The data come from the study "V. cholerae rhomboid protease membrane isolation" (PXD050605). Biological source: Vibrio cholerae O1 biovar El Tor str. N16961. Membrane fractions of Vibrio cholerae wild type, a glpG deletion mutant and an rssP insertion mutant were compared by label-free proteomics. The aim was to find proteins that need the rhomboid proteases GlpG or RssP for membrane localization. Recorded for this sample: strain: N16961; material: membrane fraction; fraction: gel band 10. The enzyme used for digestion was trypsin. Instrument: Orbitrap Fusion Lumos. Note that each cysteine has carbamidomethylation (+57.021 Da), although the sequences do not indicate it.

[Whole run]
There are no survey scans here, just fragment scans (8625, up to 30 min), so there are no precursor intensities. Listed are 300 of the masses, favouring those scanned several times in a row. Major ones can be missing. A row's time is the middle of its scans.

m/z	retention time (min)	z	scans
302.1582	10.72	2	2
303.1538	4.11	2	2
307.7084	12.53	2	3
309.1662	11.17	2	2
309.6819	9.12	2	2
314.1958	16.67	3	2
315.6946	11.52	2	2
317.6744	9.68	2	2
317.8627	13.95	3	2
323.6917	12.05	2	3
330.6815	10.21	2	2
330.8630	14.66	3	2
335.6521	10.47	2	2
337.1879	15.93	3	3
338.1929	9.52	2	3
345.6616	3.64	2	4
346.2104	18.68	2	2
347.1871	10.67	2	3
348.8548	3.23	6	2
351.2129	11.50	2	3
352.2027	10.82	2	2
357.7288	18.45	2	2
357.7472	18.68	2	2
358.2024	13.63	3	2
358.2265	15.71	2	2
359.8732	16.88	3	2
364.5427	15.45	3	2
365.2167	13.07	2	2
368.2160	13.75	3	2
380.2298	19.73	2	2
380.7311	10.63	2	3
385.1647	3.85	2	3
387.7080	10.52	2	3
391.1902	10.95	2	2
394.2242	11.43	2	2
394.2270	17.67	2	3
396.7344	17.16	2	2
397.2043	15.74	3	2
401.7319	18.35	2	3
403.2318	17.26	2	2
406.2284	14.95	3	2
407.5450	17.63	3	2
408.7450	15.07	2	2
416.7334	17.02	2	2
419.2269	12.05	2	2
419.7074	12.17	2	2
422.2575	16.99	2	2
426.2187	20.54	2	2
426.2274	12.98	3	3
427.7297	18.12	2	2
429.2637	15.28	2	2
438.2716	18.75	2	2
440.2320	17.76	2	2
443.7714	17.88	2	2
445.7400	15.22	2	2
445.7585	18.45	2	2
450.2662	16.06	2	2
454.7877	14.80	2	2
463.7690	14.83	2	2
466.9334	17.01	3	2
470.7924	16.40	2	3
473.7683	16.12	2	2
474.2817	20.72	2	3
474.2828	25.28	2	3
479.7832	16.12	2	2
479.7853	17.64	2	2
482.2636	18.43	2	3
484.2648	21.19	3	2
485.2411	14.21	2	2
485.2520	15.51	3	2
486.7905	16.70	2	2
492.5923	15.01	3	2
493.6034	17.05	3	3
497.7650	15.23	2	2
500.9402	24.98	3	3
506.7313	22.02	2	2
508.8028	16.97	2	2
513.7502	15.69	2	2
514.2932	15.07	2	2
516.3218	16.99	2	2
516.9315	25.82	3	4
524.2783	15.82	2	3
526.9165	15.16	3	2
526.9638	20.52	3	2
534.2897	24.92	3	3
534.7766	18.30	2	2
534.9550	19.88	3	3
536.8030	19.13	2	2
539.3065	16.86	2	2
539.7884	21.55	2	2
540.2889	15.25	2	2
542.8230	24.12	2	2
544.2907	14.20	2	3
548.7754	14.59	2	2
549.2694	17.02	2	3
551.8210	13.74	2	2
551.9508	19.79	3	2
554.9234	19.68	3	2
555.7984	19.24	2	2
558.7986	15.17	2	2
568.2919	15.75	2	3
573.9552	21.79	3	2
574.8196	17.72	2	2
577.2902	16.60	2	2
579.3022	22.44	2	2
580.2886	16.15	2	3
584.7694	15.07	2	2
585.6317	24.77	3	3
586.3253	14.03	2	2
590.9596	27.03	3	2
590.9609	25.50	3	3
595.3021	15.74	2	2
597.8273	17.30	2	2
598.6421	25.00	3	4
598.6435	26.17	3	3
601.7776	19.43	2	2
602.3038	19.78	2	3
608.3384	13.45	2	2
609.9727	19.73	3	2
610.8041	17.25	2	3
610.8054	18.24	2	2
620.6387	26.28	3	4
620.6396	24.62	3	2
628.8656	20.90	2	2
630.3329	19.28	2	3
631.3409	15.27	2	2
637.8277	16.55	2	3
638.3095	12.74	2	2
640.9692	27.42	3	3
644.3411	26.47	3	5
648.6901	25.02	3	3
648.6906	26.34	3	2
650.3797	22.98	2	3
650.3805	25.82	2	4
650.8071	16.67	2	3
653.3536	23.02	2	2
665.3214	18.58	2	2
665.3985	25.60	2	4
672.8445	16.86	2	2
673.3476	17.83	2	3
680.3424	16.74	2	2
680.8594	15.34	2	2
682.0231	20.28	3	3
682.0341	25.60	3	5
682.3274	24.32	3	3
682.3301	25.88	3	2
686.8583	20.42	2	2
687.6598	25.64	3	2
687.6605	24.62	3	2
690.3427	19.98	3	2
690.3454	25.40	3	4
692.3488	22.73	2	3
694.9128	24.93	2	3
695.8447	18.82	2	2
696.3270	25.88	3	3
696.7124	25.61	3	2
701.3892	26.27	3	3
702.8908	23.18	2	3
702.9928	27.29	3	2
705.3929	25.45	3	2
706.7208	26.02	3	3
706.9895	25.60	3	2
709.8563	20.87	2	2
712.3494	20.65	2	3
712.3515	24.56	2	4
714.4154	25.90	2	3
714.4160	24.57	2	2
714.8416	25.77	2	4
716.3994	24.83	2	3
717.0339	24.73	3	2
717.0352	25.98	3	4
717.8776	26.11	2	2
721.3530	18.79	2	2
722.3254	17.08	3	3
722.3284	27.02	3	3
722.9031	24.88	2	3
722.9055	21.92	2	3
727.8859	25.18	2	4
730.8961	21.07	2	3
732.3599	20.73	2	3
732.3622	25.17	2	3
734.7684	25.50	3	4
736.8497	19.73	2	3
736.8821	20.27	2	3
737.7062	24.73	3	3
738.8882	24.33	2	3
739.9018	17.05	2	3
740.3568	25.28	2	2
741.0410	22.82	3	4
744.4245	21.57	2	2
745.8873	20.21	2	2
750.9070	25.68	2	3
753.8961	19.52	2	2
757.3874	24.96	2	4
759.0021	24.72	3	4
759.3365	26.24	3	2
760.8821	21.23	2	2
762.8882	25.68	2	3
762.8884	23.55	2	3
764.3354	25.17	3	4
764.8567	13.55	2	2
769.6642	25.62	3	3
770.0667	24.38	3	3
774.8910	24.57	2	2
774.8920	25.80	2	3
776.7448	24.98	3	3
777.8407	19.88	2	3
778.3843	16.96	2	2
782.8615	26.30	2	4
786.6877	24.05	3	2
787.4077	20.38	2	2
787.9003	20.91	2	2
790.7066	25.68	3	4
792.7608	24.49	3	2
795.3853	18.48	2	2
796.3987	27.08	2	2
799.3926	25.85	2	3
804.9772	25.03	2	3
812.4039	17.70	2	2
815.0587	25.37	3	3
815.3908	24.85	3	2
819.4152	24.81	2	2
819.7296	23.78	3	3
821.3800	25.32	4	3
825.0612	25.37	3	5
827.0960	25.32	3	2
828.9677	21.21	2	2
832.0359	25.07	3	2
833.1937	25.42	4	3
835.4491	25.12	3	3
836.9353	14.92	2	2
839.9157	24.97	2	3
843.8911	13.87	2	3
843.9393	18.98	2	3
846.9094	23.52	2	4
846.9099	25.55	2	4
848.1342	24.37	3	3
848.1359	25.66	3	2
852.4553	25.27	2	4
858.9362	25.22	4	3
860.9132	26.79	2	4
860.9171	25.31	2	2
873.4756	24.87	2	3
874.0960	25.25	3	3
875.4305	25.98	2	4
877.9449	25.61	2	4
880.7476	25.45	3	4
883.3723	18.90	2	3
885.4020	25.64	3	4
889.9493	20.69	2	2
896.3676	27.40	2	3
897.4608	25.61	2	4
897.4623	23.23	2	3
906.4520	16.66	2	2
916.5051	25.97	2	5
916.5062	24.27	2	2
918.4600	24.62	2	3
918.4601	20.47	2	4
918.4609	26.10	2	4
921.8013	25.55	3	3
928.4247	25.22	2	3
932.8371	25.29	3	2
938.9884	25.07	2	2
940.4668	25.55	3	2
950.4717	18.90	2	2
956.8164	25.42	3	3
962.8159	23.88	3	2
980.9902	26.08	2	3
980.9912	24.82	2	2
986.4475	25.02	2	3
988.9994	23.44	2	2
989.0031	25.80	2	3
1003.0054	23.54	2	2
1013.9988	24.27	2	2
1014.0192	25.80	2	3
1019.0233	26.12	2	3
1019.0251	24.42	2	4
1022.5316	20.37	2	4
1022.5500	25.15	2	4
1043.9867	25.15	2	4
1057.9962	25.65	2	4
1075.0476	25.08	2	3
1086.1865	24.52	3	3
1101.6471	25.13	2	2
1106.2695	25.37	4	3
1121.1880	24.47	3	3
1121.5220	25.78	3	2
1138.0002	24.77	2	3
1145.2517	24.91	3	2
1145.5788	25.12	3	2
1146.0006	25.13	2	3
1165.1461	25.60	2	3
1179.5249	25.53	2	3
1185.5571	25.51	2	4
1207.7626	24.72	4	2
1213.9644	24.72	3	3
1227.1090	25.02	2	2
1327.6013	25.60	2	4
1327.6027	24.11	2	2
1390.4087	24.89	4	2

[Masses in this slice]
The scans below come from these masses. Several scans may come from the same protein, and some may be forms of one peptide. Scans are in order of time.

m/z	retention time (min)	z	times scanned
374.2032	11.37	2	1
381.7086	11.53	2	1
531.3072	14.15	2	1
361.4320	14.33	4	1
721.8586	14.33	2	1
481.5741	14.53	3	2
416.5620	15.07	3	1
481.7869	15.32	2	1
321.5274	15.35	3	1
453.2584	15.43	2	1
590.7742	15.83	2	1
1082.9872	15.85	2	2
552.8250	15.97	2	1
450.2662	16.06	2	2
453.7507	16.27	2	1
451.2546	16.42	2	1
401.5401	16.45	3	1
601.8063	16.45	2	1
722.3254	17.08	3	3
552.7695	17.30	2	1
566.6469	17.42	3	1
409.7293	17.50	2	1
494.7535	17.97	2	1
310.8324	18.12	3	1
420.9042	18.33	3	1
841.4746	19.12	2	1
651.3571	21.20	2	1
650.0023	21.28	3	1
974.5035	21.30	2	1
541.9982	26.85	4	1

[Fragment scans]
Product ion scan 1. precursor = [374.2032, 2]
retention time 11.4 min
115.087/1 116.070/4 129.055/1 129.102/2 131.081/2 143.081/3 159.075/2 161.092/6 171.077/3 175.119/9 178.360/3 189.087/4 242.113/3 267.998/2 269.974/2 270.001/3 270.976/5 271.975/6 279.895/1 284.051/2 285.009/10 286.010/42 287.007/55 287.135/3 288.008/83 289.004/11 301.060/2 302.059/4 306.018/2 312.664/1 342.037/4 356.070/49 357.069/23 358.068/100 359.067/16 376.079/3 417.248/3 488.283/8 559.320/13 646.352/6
Assigned peaks: y5 at 559.320, y1 at 175.119, y4 at 488.283, a2 at 161.092, y6 at 646.352, b2 at 189.087, b2-H2O at 171.077, y3 at 417.248, y2-NH3 at 287.135, b3-H2O at 242.113
Sequence: TSAALER, 90%
From: Acetyl-coenzyme A carboxylase carboxyl transferase subunit beta (accD, Q9KTA3)

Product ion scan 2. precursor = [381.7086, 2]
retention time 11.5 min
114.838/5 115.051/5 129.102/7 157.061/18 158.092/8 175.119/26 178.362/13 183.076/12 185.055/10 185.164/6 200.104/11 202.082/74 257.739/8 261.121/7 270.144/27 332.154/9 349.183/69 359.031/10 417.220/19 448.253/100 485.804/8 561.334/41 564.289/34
Assigned peaks: y4 at 448.253, b2 at 202.082, y3 at 349.183, y5 at 561.334, y1 at 175.119, b2-NH3 at 185.055, y3-NH3 at 332.154, y1-NH3 at 158.092
Sequence: SNIVSSR, 98%
From: Acetyl-coenzyme A carboxylase carboxyl transferase subunit beta (accD, Q9KTA3)

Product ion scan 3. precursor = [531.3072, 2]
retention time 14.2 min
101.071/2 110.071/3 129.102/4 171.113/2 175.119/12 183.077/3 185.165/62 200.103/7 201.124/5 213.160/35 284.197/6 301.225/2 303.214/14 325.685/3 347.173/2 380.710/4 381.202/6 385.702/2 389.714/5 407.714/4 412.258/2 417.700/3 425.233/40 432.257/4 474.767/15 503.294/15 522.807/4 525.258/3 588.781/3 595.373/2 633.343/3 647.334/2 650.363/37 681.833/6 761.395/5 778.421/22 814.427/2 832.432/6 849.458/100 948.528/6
Assigned peaks: y7 at 849.458, a2 at 185.165, y7++ at 425.233, y5 at 650.363, b2 at 213.160, y6 at 778.421, y4 at 503.294, y8++ at 474.767, y2 at 303.214, y1 at 175.119, int AQ at 200.103, y6-NH3++ at 381.202, y7-NH3 at 832.432, b3 at 284.197, y8 at 948.528, y6-NH3 at 761.395, y6++ at 389.714, y3 at 432.257, y6-H2O++ at 380.710, y5++ at 325.685, y5-NH3 at 633.343, immonium Q at 101.071, int VA at 171.113, b4 at 412.258, int AQF at 347.173
Sequence: LVAQFAEKR, 99%
From: Small ribosomal subunit protein uS14 (rpsN, Q9KNZ7)

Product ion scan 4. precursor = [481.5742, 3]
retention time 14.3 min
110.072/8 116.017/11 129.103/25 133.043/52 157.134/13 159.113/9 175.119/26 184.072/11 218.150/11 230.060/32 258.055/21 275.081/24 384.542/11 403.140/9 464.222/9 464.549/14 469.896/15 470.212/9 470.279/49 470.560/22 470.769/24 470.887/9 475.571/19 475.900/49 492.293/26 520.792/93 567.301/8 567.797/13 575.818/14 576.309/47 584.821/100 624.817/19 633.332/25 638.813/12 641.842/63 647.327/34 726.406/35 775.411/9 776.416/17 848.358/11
Assigned peaks: y10++ at 584.821, y9++ at 520.792, y11++ at 641.842, a1 at 133.043, parent-NH3+++ at 475.900, y10-NH3++ at 576.309, y6 at 726.406, y4 at 492.293, y1 at 175.119, y11-NH3++ at 633.332, b2 at 275.081, b2-NH3 at 258.055, parent-H2O+++ at 475.571, y10-H2O++ at 575.818, b3 at 403.140, immonium H at 110.072
Sequence: CNQTGRPHGFLR, 99%
From: Small ribosomal subunit protein uS14 (rpsN, Q9KNZ7)

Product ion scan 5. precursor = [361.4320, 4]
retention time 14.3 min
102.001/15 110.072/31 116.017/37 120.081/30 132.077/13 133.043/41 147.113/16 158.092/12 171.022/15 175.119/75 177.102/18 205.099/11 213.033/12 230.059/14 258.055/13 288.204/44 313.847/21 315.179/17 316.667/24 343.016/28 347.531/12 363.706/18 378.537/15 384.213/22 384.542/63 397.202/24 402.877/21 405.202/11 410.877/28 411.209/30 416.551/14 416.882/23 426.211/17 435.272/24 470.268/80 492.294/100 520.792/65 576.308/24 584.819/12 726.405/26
Same neutral mass as scan 4, at another charge and at about the same time. Recurring here: scan 4's y1, y4, y6, y9++ and y10++.
Assigned peaks: y4 at 492.294, y8++ at 470.268, y1 at 175.119, y9++ at 520.792, y2 at 288.204, a1 at 133.043, immonium H at 110.072, immonium F at 120.081, y6 at 726.405, y3 at 435.272, y10-NH3++ at 576.308, y8+++ at 313.847, int GF-CO at 177.102, y6++ at 363.706, y5++ at 315.179, b2-NH3 at 258.055, y9+++ at 347.531, y1-NH3 at 158.092, y10++ at 584.819, int GF at 205.099
Sequence: CNQTGRPHGFLR, 99%
From: Small ribosomal subunit protein uS14 (rpsN, Q9KNZ7)

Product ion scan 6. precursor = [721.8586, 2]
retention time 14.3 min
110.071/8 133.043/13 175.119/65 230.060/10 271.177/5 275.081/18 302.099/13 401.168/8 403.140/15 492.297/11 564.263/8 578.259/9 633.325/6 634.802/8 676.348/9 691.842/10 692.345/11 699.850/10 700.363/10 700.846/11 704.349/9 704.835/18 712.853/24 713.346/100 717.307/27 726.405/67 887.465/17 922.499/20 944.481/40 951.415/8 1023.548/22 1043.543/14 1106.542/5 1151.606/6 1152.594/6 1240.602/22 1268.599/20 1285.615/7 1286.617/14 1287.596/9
Same neutral mass as scan 4, in a different charge state and at about the same time. The peaks in common include that scan's b2, b3, y1, y4 and y6.
Assigned peaks: parent-NH3++ at 713.346, y6 at 726.405, y1 at 175.119, b6 at 717.307, parent-H2O++ at 712.853, a11 at 1240.602, y9-NH3 at 1023.548, y8-NH3 at 922.499, b11 at 1268.599, b2 at 275.081, b3 at 403.140, a1 at 133.043, y4 at 492.297, b10++ at 578.259, b11++ at 634.802, immonium H at 110.071, b8 at 951.415, y11-NH3++ at 633.325, y10-NH3 at 1151.606, y2-NH3 at 271.177
Sequence: CNQTGRPHGFLR, 99%
From: Small ribosomal subunit protein uS14 (rpsN, Q9KNZ7)

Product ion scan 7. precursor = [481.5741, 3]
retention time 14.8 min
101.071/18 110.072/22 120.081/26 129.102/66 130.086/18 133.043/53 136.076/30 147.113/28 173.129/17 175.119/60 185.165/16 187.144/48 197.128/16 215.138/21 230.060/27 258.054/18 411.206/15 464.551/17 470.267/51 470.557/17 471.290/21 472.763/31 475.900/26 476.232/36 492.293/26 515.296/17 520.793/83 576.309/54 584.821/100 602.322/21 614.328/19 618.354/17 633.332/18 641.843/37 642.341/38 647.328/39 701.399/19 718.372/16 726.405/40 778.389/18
The same precursor as scan 4. Recurring here: that scan's y1, y4, y6, y9++, y10++ and y11++.
Assigned peaks: y10++ at 584.821, y9++ at 520.793, y1 at 175.119, y10-NH3++ at 576.309, a1 at 133.043, y8++ at 470.267, y6 at 726.405, y11++ iso1 at 642.341, y11++ at 641.843, parent-NH3+++ iso1 at 476.232, parent-NH3+++ at 475.900, immonium F at 120.081, y4 at 492.293, immonium H at 110.072, immonium Q at 101.071, y11-NH3++ at 633.332, b2-NH3 at 258.054
Sequence: CNQTGRPHGFLR, 99%
From: Small ribosomal subunit protein uS14 (rpsN, Q9KNZ7)

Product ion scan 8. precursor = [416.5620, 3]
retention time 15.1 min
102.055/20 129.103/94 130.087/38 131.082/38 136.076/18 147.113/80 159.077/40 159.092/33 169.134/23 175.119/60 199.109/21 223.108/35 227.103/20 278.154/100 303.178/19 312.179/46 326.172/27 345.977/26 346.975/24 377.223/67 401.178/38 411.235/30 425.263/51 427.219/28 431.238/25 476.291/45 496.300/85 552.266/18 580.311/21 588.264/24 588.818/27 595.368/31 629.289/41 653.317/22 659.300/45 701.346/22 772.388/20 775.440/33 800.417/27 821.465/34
Assigned peaks: y2 at 278.154, y1-H2O at 129.103, y1 at 147.113, y3 at 377.223, y4 at 476.291, b7 at 659.300, b2 at 159.077, a2 at 131.082, y1-NH3 at 130.087, y7 at 775.440, y11++ at 588.818, b6 at 588.264, y11-NH3++ at 580.311, immonium E at 102.055, b8 at 772.388
Sequence: ASGEKDALVVMK, 99%
From: Acetyl-coenzyme A carboxylase carboxyl transferase subunit beta (accD, Q9KTA3)

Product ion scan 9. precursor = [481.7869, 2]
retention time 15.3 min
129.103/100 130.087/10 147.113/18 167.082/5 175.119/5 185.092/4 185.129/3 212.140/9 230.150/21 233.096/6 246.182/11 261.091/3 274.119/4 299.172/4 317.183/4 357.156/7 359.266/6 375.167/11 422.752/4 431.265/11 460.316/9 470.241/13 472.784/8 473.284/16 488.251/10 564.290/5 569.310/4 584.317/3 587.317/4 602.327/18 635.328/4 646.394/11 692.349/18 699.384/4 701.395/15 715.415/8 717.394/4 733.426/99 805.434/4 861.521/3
Assigned peaks: y1-H2O at 129.103, y6 at 733.426, b2 at 230.150, y1 at 147.113, y5 at 646.394, y7++ at 431.265, y2 at 246.182, int SWT at 375.167, int SWTL at 488.251, y1-NH3 at 130.087, y4 at 460.316, b2-H2O at 212.140, parent-H2O++ at 472.784, y6-H2O at 715.415, int SWT-H2O at 357.156, y3 at 359.266, b6 at 717.394, int SW at 274.119, b3 at 317.183, b6-H2O at 699.384, y7-NH3++ at 422.752, b3-H2O at 299.172, y7 at 861.521
Sequence: TKSWTLVK, 99%
From: Small ribosomal subunit protein uS17 (rpsQ, Q9KNZ3)
Likely interfering peptide: ASLGAFQNR [z=2] - y1 at 175.119, y4 at 564.290, y5 at 635.328, y6 at 692.349, y7 at 805.434

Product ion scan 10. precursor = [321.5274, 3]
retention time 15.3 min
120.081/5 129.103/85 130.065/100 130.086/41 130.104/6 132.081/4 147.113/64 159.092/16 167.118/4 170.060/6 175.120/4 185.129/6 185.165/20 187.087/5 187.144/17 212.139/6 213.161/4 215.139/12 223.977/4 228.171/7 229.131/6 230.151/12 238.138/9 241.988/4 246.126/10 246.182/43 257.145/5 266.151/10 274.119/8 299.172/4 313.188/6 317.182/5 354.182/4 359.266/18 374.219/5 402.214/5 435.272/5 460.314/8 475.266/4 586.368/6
Same neutral mass as scan 9, in a different charge state and at about the same time. Shared peaks include scan 9's b2, b3, y1, y2, y3 and y4.
Assigned peaks: y1-H2O at 129.103, y1 at 147.113, y2 at 246.182, y1-NH3 at 130.086, y3 at 359.266, b2 at 230.151, y4 at 460.314, y2-H2O at 228.171, b2-H2O at 212.139, y1-H2O iso1 at 130.104, int KSW at 402.214, b3 at 317.182, b3-H2O at 299.172
Sequence: TKSWTLVK, 99%
From: Small ribosomal subunit protein uS17 (rpsQ, Q9KNZ3)

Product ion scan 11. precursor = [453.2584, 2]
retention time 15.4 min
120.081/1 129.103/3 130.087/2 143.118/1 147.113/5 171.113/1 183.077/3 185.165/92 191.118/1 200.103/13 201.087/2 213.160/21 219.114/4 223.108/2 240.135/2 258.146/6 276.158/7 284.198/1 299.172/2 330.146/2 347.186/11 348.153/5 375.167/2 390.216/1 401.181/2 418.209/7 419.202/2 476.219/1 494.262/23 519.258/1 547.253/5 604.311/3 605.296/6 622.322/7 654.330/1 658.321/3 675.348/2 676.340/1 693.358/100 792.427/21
Against scan 3, the neutral mass is about 156.10 Da lighter. Recurring here: scan 3's b2 and b3. Shifted by that mass: that scan's y2 to 147.113 (y1 here), y3 to 276.158 (y2 here), y5 to 494.262 (y4 here), y6 to 622.322 (y5 here), y7 to 693.358 (y6 here).
Assigned peaks: y6 at 693.358, a2 at 185.165, y4 at 494.262, y7 at 792.427, b2 at 213.160, int AQ at 200.103, y5 at 622.322, y2 at 276.158, int AQFA at 418.209, y5-NH3 at 605.296, y2-H2O at 258.146, y1 at 147.113, int FA at 219.114, y1-H2O at 129.103, int AE-H2O at 183.077, y5-H2O at 604.311, int VAQ at 299.172, y1-NH3 at 130.087, int AE at 201.087, y6-H2O at 675.348, int VA at 171.113, b3 at 284.198, immonium F at 120.081, int VA-CO at 143.118, int FA-CO at 191.118
Sequence: LVAQFAEK, 99%
From: Small ribosomal subunit protein uS14 (rpsN, Q9KNZ7)

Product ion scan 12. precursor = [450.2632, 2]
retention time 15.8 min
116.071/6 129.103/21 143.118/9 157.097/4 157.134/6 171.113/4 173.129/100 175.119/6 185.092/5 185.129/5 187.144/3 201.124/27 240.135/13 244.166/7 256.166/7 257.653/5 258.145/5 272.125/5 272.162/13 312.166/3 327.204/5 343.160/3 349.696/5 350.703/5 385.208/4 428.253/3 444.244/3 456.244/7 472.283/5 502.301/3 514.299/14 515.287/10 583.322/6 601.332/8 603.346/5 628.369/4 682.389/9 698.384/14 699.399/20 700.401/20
Assigned peaks: a2 at 173.129, b2 at 201.124, y7 at 699.399, b3 at 272.162, y5 at 515.287, y2 at 244.166, int ALA at 256.166, int IA-CO at 157.134, y1 at 116.071, int IA at 185.129, int AAE at 272.125, int ALAA at 327.204, y5++ at 258.145, int LAAE at 385.208, y6 at 628.369, y4 at 444.244
Sequence: SIALAAEKP, 99%
From: Biopolymer transport protein exbD2 (exbD2, Q9ZHV9)

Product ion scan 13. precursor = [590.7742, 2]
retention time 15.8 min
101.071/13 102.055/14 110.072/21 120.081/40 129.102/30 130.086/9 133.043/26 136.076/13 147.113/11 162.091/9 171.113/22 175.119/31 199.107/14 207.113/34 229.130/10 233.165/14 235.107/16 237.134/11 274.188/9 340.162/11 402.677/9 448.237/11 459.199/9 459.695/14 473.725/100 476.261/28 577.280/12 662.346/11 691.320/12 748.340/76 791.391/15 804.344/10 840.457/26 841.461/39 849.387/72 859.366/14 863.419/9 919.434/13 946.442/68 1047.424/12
Assigned peaks: y8++ at 473.725, y6 at 748.340, y7 at 849.387, y8 at 946.442, immonium F at 120.081, a2 at 207.113, y1 at 175.119, immonium C(cam) at 133.043, int PT-CO at 171.113, b2 at 235.107, immonium E at 102.055, int PT at 199.107, y4 at 577.280, y5 at 691.320, y3 at 448.237
Sequence: FSPTGNELCR, 99%
From: TIGR03899 family protein (VC_2557, Q9KP22)

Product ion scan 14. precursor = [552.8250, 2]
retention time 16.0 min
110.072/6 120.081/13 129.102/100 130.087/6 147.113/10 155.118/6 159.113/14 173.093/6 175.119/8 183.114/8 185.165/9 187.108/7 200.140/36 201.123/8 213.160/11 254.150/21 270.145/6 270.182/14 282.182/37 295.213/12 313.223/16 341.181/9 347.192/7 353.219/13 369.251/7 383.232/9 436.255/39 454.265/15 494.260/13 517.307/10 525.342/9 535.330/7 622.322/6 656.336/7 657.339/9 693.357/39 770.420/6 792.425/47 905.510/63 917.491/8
Against scan 11, this peptide measures about 199.13 Da heavier. The peaks in common include scan 11's y1, y4, y5, y6 and y7.
Assigned peaks: y1-H2O at 129.102, y8 at 905.510, y7 at 792.425, y6 at 693.357, b2 at 200.140, b3 at 313.223, y4 at 494.260, immonium F at 120.081, b3-H2O at 295.213, int LV at 213.160, y1 at 147.113, y9++ at 517.307, int LV-CO at 185.165, b2-NH3 at 183.114, y3 at 347.192, y1-NH3 at 130.087, y5 at 622.322
Sequence: AKLVAQFAEK, 99%
From: Small ribosomal subunit protein uS14 (rpsN, Q9KNZ7)

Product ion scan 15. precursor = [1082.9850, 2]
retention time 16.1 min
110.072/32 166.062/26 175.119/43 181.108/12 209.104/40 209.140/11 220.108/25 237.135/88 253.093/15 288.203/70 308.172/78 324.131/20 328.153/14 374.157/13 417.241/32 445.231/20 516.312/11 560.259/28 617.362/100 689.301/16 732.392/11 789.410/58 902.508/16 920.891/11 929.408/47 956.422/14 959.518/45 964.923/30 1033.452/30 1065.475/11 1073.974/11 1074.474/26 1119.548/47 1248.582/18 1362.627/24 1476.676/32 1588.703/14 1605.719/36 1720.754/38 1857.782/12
Assigned peaks: y5 at 617.362, b2 at 237.135, b3 at 308.172, y2 at 288.203, y7 at 789.410, y16++ at 929.408, y10 at 1119.548, y9 at 959.518, y1 at 175.119, int HA at 209.104, y15 at 1720.754, y14 at 1605.719, immonium H at 110.072, y13 at 1476.676, y17++ at 964.923, y18++ at 1033.452, b5 at 560.259, parent-NH3++ at 1074.474, y12 at 1362.627, b4 at 445.231, int AHD at 324.131, y11 at 1248.582, b6 at 689.301, int HD at 253.093, y14-NH3 at 1588.703, int HA-CO at 181.108, y16-NH3++ at 920.891, parent-H2O++ at 1073.974, y4 at 516.312, a2 at 209.140, y6 at 732.392
Sequence: VHAHDENNECGIGDTVEIR, 99%
From: Small ribosomal subunit protein uS17 (rpsQ, Q9KNZ3)

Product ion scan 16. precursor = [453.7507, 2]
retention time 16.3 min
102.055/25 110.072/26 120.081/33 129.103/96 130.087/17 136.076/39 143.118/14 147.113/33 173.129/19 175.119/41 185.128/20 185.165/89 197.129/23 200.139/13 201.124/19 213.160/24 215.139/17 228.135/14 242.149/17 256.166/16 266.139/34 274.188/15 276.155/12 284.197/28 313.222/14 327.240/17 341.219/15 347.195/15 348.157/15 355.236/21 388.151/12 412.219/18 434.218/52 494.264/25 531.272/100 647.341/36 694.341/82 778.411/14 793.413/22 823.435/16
Relative to scan 11, this peptide measures about 0.98 Da heavier. Recurring here: that scan's b2, b3, y1, y2 and y4. Moved by the same mass: scan 11's y6 to 694.341, y7 to 793.413.
Assigned peaks: y1-H2O at 129.103, a2 at 185.165, y6 at 694.341, y1 at 147.113, immonium F at 120.081, b3 at 284.197, y4 at 494.264, immonium E at 102.055, b2 at 213.160, y7 at 793.413, y1-NH3 at 130.087, int AQ[+0.9840]F at 348.157, y3 at 347.195, y2 at 276.155
Sequence: LVAQ[+0.9840]FAEK, 99%
From: Small ribosomal subunit protein uS14 (rpsN, Q9KNZ7)

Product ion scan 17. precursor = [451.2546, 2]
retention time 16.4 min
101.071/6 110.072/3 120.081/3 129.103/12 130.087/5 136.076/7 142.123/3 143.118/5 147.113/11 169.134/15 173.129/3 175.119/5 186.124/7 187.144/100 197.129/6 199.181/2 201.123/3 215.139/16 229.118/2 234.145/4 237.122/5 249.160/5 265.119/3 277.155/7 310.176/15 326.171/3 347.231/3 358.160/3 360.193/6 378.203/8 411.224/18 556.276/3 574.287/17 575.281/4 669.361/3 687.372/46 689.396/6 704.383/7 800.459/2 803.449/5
Assigned peaks: a2 at 187.144, y5 at 687.372, y3 at 411.224, y4 at 574.287, b2 at 215.139, y2 at 310.176, y1-H2O at 129.103, y1 at 147.113, int IYT at 378.203, immonium Y at 136.076, int IY at 277.155, int IYT-H2O at 360.193, b2-H2O at 197.129, int YT-CO at 237.122, int IY-CO at 249.160, y1-NH3 at 130.087, y5-H2O at 669.361, int YT at 265.119, y4-H2O at 556.276, y6 at 800.459
Sequence: TIIYTYK, 99%
From: DUF2960 domain-containing protein (VC_1531, Q9KRV3)

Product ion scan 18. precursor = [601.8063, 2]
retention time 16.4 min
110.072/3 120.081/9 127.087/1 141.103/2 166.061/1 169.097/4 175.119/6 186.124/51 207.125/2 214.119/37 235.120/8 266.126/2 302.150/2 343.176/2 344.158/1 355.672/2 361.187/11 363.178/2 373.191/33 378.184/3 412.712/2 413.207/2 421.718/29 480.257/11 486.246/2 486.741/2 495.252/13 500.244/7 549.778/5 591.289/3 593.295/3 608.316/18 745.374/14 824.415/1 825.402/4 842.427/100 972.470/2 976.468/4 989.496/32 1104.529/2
Assigned peaks: y7 at 842.427, a2 at 186.124, b2 at 214.119, y6++ at 373.191, y8 at 989.496, y7++ at 421.718, y5 at 608.316, y6 at 745.374, y8++ at 495.252, b3 at 361.187, y4 at 480.257, immonium F at 120.081, int PH at 235.120, y1 at 175.119, y7-NH3 at 825.402, immonium H at 110.072, parent-NH3++ at 593.295, y5-NH3 at 591.289, y8-NH3++ at 486.741, y8-H2O++ at 486.246, b3-H2O at 343.176, int PHQ at 363.178, int PH-CO at 207.125, y8-NH3 at 972.470, int HQ at 266.126, y7-NH3++ at 413.207, y7-H2O++ at 412.712, b3-NH3 at 344.158, y7-H2O at 824.415
Sequence: NVFPHQGFTR, 99%
From: DUF3634 domain-containing protein (VC_1480, Q9KS03)

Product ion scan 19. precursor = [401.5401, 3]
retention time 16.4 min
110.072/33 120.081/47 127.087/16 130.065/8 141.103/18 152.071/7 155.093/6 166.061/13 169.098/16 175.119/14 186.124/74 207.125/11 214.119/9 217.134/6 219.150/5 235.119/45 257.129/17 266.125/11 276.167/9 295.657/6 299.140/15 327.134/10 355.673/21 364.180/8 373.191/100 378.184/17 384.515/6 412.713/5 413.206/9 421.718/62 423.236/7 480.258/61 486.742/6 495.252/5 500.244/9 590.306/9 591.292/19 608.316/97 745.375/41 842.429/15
The same neutral mass as scan 18, at another charge and at about the same time. The peaks in common include that scan's y1, y4, y5, y6, y6++, y7, y7++ and y8++.
Assigned peaks: y6++ at 373.191, y5 at 608.316, a2 at 186.124, y7++ at 421.718, y4 at 480.258, immonium F at 120.081, int PH at 235.119, y6 at 745.375, immonium H at 110.072, y5-NH3 at 591.292, y7 at 842.429, y1 at 175.119, int PH-CO at 207.125, int HQ at 266.125, b2 at 214.119, y5-H2O at 590.306, y7-NH3++ at 413.206, y2 at 276.167, y3 at 423.236, y5-H2O++ at 295.657, y8-NH3++ at 486.742, y7-H2O++ at 412.713, y8++ at 495.252
Sequence: NVFPHQGFTR, 99%
From: DUF3634 domain-containing protein (VC_1480, Q9KS03)

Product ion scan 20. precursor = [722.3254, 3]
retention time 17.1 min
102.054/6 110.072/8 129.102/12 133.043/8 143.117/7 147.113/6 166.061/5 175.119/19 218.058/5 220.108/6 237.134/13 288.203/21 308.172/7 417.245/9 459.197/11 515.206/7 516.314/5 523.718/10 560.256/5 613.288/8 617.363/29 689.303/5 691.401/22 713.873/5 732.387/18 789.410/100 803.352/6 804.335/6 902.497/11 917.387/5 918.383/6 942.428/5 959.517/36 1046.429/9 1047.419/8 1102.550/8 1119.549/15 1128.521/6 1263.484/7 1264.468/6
The same neutral mass as scan 15, at another charge. Recurring here: scan 15's y1, y2, y4, y5, y6, y7, y9 and y10.
Assigned peaks: y7 at 789.410, y9 at 959.517, y5 at 617.363, y2 at 288.203, y1 at 175.119, y6 at 732.387, y10 at 1119.549, b2 at 237.134, y8 at 902.497, b8++ at 459.197, b9++ at 523.718, b9 at 1046.429, y3 at 417.245, immonium H at 110.072, immonium C(cam) at 133.043, b11 at 1263.484, b9-NH3++ at 515.206, b3 at 308.172, immonium E at 102.054, b6 at 689.303, b5 at 560.256, b8 at 917.387, y4 at 516.314, int CG at 218.058
Sequence: VHAHDENNECGIGDTVEIR, 99%
From: Small ribosomal subunit protein uS17 (rpsQ, Q9KNZ3)

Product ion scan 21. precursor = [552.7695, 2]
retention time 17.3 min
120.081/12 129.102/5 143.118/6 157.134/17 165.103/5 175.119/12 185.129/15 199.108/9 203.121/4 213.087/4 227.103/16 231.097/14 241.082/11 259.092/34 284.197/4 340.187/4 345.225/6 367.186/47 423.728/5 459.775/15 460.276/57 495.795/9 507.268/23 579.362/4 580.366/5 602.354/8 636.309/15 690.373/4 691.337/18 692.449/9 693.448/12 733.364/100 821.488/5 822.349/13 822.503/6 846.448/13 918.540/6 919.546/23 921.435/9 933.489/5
Assigned peaks: y6 at 733.364, y6++ at 367.186, b2 at 259.092, y4 at 507.268, int PE at 227.103, y5 at 636.309, a2 at 231.097, y7 at 846.448, immonium F at 120.081, y1 at 175.119, b2-H2O at 241.082, int PE-CO at 199.108, y7++ at 423.728, int ELP at 340.187
Sequence: EELPEGFQR, 99%
From: Acetyl-coenzyme A carboxylase carboxyl transferase subunit beta (accD, Q9KTA3)
Likely interfering peptide: IAPELYLKR [z=2] - b2 at 185.129, y4 at 579.362, y5 at 692.449, y6 at 821.488, y7 at 918.540

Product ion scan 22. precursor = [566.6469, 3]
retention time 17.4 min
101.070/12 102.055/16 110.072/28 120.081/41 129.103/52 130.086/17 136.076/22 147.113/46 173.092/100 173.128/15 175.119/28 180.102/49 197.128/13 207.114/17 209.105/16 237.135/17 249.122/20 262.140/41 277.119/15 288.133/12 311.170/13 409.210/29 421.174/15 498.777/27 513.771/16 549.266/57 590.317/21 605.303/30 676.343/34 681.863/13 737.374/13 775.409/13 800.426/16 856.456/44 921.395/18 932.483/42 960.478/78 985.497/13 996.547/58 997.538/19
Assigned peaks: y10 at 996.547, y1-H2O at 129.103, y1 at 147.113, immonium H at 110.072, y10++ at 498.777, b12++ at 590.317, y1-NH3 at 130.086, y8 at 800.426, b2-CH4SO at 197.128
Sequence: LM[+15.9949]GATVIPVHSGSATLK, 90%
From: Tryptophan synthase beta chain (trpB, Q9KST6)

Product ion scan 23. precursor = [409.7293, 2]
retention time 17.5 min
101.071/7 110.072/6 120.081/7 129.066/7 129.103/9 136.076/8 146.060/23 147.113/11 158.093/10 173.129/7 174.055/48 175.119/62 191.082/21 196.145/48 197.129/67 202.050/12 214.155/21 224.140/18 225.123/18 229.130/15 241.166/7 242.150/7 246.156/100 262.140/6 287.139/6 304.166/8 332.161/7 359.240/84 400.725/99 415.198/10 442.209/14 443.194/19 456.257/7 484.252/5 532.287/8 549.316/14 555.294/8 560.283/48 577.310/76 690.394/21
Assigned peaks: parent-H2O++ at 400.725, y3 at 359.240, y5 at 577.310, y1 at 175.119, y5-NH3 at 560.283, y6 at 690.394, a2 at 214.155, b4-NH3 at 443.194, b2-H2O at 224.140, b2-NH3 at 225.123, b4-H2O at 442.209, y1-NH3 at 158.093, b2 at 242.150, a1 at 101.071
Sequence: QLAM[+15.9949]ALR, 90% / QLAM[+15.9949]LAR, 5%
From: Polysaccharide biosynthesis protein (FXE67_03400, A0A8B5ZL06)

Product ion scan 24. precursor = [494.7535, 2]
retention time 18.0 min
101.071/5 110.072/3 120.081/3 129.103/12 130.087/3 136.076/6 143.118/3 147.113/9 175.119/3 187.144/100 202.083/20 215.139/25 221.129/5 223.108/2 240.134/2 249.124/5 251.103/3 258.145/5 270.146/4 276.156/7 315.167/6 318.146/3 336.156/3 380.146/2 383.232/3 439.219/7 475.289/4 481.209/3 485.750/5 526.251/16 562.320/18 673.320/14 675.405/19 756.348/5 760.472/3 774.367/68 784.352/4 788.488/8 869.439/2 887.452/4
Assigned peaks: a2 at 187.144, y6 at 774.367, b2 at 215.139, y4 at 526.251, y5 at 673.320, y1-H2O at 129.103, y1 at 147.113, y3 at 439.219, y2 at 276.156, immonium Y at 136.076, y2-H2O at 258.145, int TF-CO at 221.129, parent-H2O++ at 485.750, int TF at 249.124, y7 at 887.452, y1-NH3 at 130.087, int TFS-H2O at 318.146, int TFS at 336.156, immonium F at 120.081, int SY at 251.103, int SYE at 380.146, int SY-CO at 223.108, y7-H2O at 869.439
Sequence: TLTFSYEK, 99%
From: DUF2960 domain-containing protein (VC_1531, Q9KRV3)

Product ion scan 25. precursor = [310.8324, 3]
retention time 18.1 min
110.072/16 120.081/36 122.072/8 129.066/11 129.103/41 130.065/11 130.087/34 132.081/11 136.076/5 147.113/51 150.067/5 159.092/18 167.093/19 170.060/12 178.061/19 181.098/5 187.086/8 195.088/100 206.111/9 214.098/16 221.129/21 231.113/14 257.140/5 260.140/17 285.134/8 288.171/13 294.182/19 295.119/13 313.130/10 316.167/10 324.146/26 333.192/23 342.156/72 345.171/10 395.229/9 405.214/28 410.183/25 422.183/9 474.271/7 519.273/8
Assigned peaks: b2 at 195.088, b3 at 342.156, y1 at 147.113, y1-H2O at 129.103, immonium F at 120.081, y1-NH3 at 130.087, b3-H2O at 324.146, a2 at 167.093, y2 at 294.182, immonium H at 110.072, y3 at 395.229, int HF at 285.134, y4-H2O at 474.271, int HF-CO at 257.140
Sequence: GHFPPTFK, 99%
From: DUF3634 domain-containing protein (VC_1480, Q9KS03)

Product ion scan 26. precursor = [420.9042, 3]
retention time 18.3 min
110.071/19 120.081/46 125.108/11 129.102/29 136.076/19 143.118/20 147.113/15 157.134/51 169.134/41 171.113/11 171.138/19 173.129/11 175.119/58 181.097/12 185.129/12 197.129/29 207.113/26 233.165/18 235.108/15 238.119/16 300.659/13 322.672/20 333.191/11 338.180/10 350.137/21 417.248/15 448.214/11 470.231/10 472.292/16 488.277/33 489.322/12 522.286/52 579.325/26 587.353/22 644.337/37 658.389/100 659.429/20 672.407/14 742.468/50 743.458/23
Assigned peaks: y1 at 175.119, y4 at 488.277, y5 at 587.353, y3 at 417.248
Sequence: MDKSIVVAIER, 90%
From: Small ribosomal subunit protein uS17 (rpsQ, Q9KNZ3)

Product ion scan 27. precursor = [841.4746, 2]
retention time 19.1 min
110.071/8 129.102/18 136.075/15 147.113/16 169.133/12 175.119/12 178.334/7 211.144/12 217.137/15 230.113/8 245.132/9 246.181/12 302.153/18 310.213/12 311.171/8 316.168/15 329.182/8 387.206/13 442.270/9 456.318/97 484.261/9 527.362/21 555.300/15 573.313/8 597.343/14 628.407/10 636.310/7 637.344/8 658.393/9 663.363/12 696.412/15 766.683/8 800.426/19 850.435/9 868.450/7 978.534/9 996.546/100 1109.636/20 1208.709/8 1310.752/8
Compared with scan 22, this peptide measures about 15.98 Da lighter. Shared peaks include that scan's y1, y8 and y10.
Assigned peaks: y10 at 996.546, y11 at 1109.636, y8 at 800.426, b3 at 302.153, y1-H2O at 129.102, y1 at 147.113, a2 at 217.137, b6-H2O at 555.300, int VIP at 310.213, y7 at 663.363, int IP at 211.144, b2 at 245.132, y10-H2O at 978.534, int GATV at 329.182, int GAT at 230.113, immonium H at 110.071, y12 at 1208.709
Sequence: LMGATVIPVHSGSATLK, 90%
From: Tryptophan synthase beta chain (trpB, Q9KST6)

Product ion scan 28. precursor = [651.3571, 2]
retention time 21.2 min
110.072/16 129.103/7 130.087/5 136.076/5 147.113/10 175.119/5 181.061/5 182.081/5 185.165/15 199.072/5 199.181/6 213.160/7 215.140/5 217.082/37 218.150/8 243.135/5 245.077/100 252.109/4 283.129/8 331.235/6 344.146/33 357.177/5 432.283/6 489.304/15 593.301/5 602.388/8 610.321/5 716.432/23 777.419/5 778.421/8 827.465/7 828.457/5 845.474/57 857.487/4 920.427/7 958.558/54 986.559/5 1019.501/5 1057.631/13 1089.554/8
Assigned peaks: b2 at 245.077, y8 at 845.474, y9 at 958.558, a2 at 217.082, b3 at 344.146, y7 at 716.432, int VI-CO at 185.165, y5 at 489.304, y10 at 1057.631, y1 at 147.113, y2 at 218.150, y6 at 602.388, int VI at 213.160, y1-H2O at 129.103, y8-H2O at 827.465, y4 at 432.283, y3 at 331.235, int IE at 243.135, y1-NH3 at 130.087, int TI at 215.140, int IEN at 357.177
Sequence: DEVIENLGTIAK, 90%
From: Chaperone protein HtpG (htpG, P22359)

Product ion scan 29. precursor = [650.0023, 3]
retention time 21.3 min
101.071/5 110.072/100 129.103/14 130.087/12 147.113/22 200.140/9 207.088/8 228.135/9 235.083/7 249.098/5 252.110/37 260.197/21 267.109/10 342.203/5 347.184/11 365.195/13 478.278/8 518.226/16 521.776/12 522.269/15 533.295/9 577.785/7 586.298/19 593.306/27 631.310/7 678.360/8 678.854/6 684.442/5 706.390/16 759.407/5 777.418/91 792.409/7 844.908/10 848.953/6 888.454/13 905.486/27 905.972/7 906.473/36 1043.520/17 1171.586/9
Assigned peaks: immonium H at 110.072, b2 at 252.110, b8 at 905.486, b5 at 593.306, y1 at 147.113, y2 at 260.197, b10++ at 586.298, y9 at 1043.520, int PFSGE at 518.226, b6 at 706.390, y1-H2O at 129.103, b3 at 365.195, b8-NH3 at 888.454, b9++ at 521.776, y1-NH3 at 130.087, b3-H2O at 347.184, b15++ at 844.908, int HE at 267.109, y5 at 533.295, int NL at 228.135, b10 at 1171.586, int NL-CO at 200.140, b4 at 478.278, b2-NH3 at 235.083, y14++ at 792.409, y16++ at 905.972, int PFSGEI at 631.310, b10-NH3++ at 577.785, y15++ at 848.953, int HE-H2O at 249.098, int LID at 342.203, immonium Q at 101.071
Sequence: HNLIDIAQHEPFSGEIK, 98%
From: DUF3634 domain-containing protein (VC_1480, Q9KS03)

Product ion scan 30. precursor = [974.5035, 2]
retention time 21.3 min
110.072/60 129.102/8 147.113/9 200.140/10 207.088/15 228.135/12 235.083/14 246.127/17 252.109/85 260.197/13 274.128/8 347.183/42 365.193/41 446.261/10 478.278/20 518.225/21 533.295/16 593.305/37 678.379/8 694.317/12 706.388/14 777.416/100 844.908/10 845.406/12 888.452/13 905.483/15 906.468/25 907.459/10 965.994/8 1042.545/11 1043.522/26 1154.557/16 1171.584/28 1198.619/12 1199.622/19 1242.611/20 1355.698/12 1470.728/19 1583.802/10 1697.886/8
Same neutral mass as scan 29, at another charge and at about the same time. Shared peaks include that scan's b6, b8, b10, b15++, y1, y2, y5 and y9.
Assigned peaks: b2 at 252.109, immonium H at 110.072, b3-H2O at 347.183, b3 at 365.193, b5 at 593.305, b10 at 1171.584, y9 at 1043.522, int PFSGE at 518.225, y11 at 1242.611, b4 at 478.278, y13 at 1470.728, b10-NH3 at 1154.557, y5 at 533.295, b8 at 905.483, b2-NH3 at 235.083, b6 at 706.388, y2 at 260.197, b8-NH3 at 888.452, b15++ iso1 at 845.406, y12 at 1355.698, int NL at 228.135, b9 at 1042.545, b15++ at 844.908, y14 at 1583.802, y4 at 446.261, int NL-CO at 200.140, y1 at 147.113, parent-NH3++ at 965.994, y1-H2O at 129.102
Sequence: HNLIDIAQHEPFSGEIK, 99%
From: DUF3634 domain-containing protein (VC_1480, Q9KS03)

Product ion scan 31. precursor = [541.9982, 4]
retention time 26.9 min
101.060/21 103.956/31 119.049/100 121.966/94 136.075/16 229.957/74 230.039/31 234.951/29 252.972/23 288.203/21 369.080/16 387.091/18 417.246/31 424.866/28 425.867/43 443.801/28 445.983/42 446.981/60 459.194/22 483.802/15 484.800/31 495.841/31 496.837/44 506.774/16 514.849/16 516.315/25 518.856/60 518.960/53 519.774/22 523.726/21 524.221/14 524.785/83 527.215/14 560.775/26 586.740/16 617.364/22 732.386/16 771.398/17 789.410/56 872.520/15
The same neutral mass as scan 15, in a different charge state, but 11 min later. Shared peaks include scan 15's y2, y4, y5, y6 and y7.
Assigned peaks: y7 at 789.410, y3 at 417.246, y4 at 516.315, b8++ at 459.194, y5 at 617.364, y2 at 288.203, y7-H2O at 771.398, y6 at 732.386
Sequence: VHAHDENNECGIGDTVEIR, 90%
From: Small ribosomal subunit protein uS17 (rpsQ, Q9KNZ3)

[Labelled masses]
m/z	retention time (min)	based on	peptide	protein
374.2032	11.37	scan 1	TSAALER	accD
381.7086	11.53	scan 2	SNIVSSR	accD
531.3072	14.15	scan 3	LVAQFAEKR	rpsN
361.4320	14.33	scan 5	CNQTGRPHGFLR	rpsN
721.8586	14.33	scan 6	CNQTGRPHGFLR	rpsN
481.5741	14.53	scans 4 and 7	CNQTGRPHGFLR	rpsN
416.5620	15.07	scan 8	ASGEKDALVVMK	accD
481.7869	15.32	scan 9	TKSWTLVK	rpsQ
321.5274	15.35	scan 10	TKSWTLVK	rpsQ
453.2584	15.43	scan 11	LVAQFAEK	rpsN
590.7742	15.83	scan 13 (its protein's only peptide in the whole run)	FSPTGNELCR	TIGR03899 family protein (Q9KP22) (rests on one peptide)
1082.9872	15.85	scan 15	VHAHDENNECGIGDTVEIR	rpsQ
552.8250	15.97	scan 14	AKLVAQFAEK	rpsN
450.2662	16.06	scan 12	SIALAAEKP	exbD2
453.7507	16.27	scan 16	LVAQ[+0.9840]FAEK	rpsN
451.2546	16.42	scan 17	TIIYTYK	DUF2960 domain-containing protein (Q9KRV3)
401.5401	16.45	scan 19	NVFPHQGFTR	DUF3634 domain-containing protein (Q9KS03)
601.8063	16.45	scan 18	NVFPHQGFTR	DUF3634 domain-containing protein (Q9KS03)
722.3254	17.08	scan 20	VHAHDENNECGIGDTVEIR	rpsQ
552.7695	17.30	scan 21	EELPEGFQR	accD
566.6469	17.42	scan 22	LM[+15.9949]GATVIPVHSGSATLK	trpB
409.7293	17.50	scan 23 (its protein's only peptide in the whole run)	QLAM[+15.9949]ALR	Polysaccharide biosynthesis protein (A0A8B5ZL06) (rests on one peptide)
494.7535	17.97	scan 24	TLTFSYEK	DUF2960 domain-containing protein (Q9KRV3)
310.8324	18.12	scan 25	GHFPPTFK	DUF3634 domain-containing protein (Q9KS03)
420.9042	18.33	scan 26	MDKSIVVAIER	rpsQ
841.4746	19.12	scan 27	LMGATVIPVHSGSATLK	trpB
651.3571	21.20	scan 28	DEVIENLGTIAK	htpG
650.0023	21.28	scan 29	HNLIDIAQHEPFSGEIK	DUF3634 domain-containing protein (Q9KS03)
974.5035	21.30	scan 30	HNLIDIAQHEPFSGEIK	DUF3634 domain-containing protein (Q9KS03)
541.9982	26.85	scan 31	VHAHDENNECGIGDTVEIR	rpsQ

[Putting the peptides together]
- Scans 1, 2, 8 and 21: 4 peptides of Acetyl-coenzyme A carboxylase carboxyl transferase subunit beta (accD, Q9KTA3). These scans cover residues 11-17, 103-114, 182-188 and 241-249 of its 308 residues.
- Scans 3, 4, 5, 6, 7, 11, 14 and 16: 4 peptides of Small ribosomal subunit protein uS14 (rpsN, Q9KNZ7). These scans cover residues 14-24 and 64-75 of its 101 residues.
- Scans 9, 10, 15, 20, 26 and 31: 3 peptides of Small ribosomal subunit protein uS17 (rpsQ, Q9KNZ3). These scans cover residues 17-27, 44-62 and 70-77 of its 84 residues.
- Scans 17 and 24: 2 peptides of DUF2960 domain-containing protein (VC_1531, Q9KRV3). These scans cover residues 4-10 and 15-22 of its 91 residues.
- Scans 18, 19, 25, 29 and 30: 3 peptides of DUF3634 domain-containing protein (VC_1480, Q9KS03). These scans cover residues 42-66 and 92-101 of its 110 residues.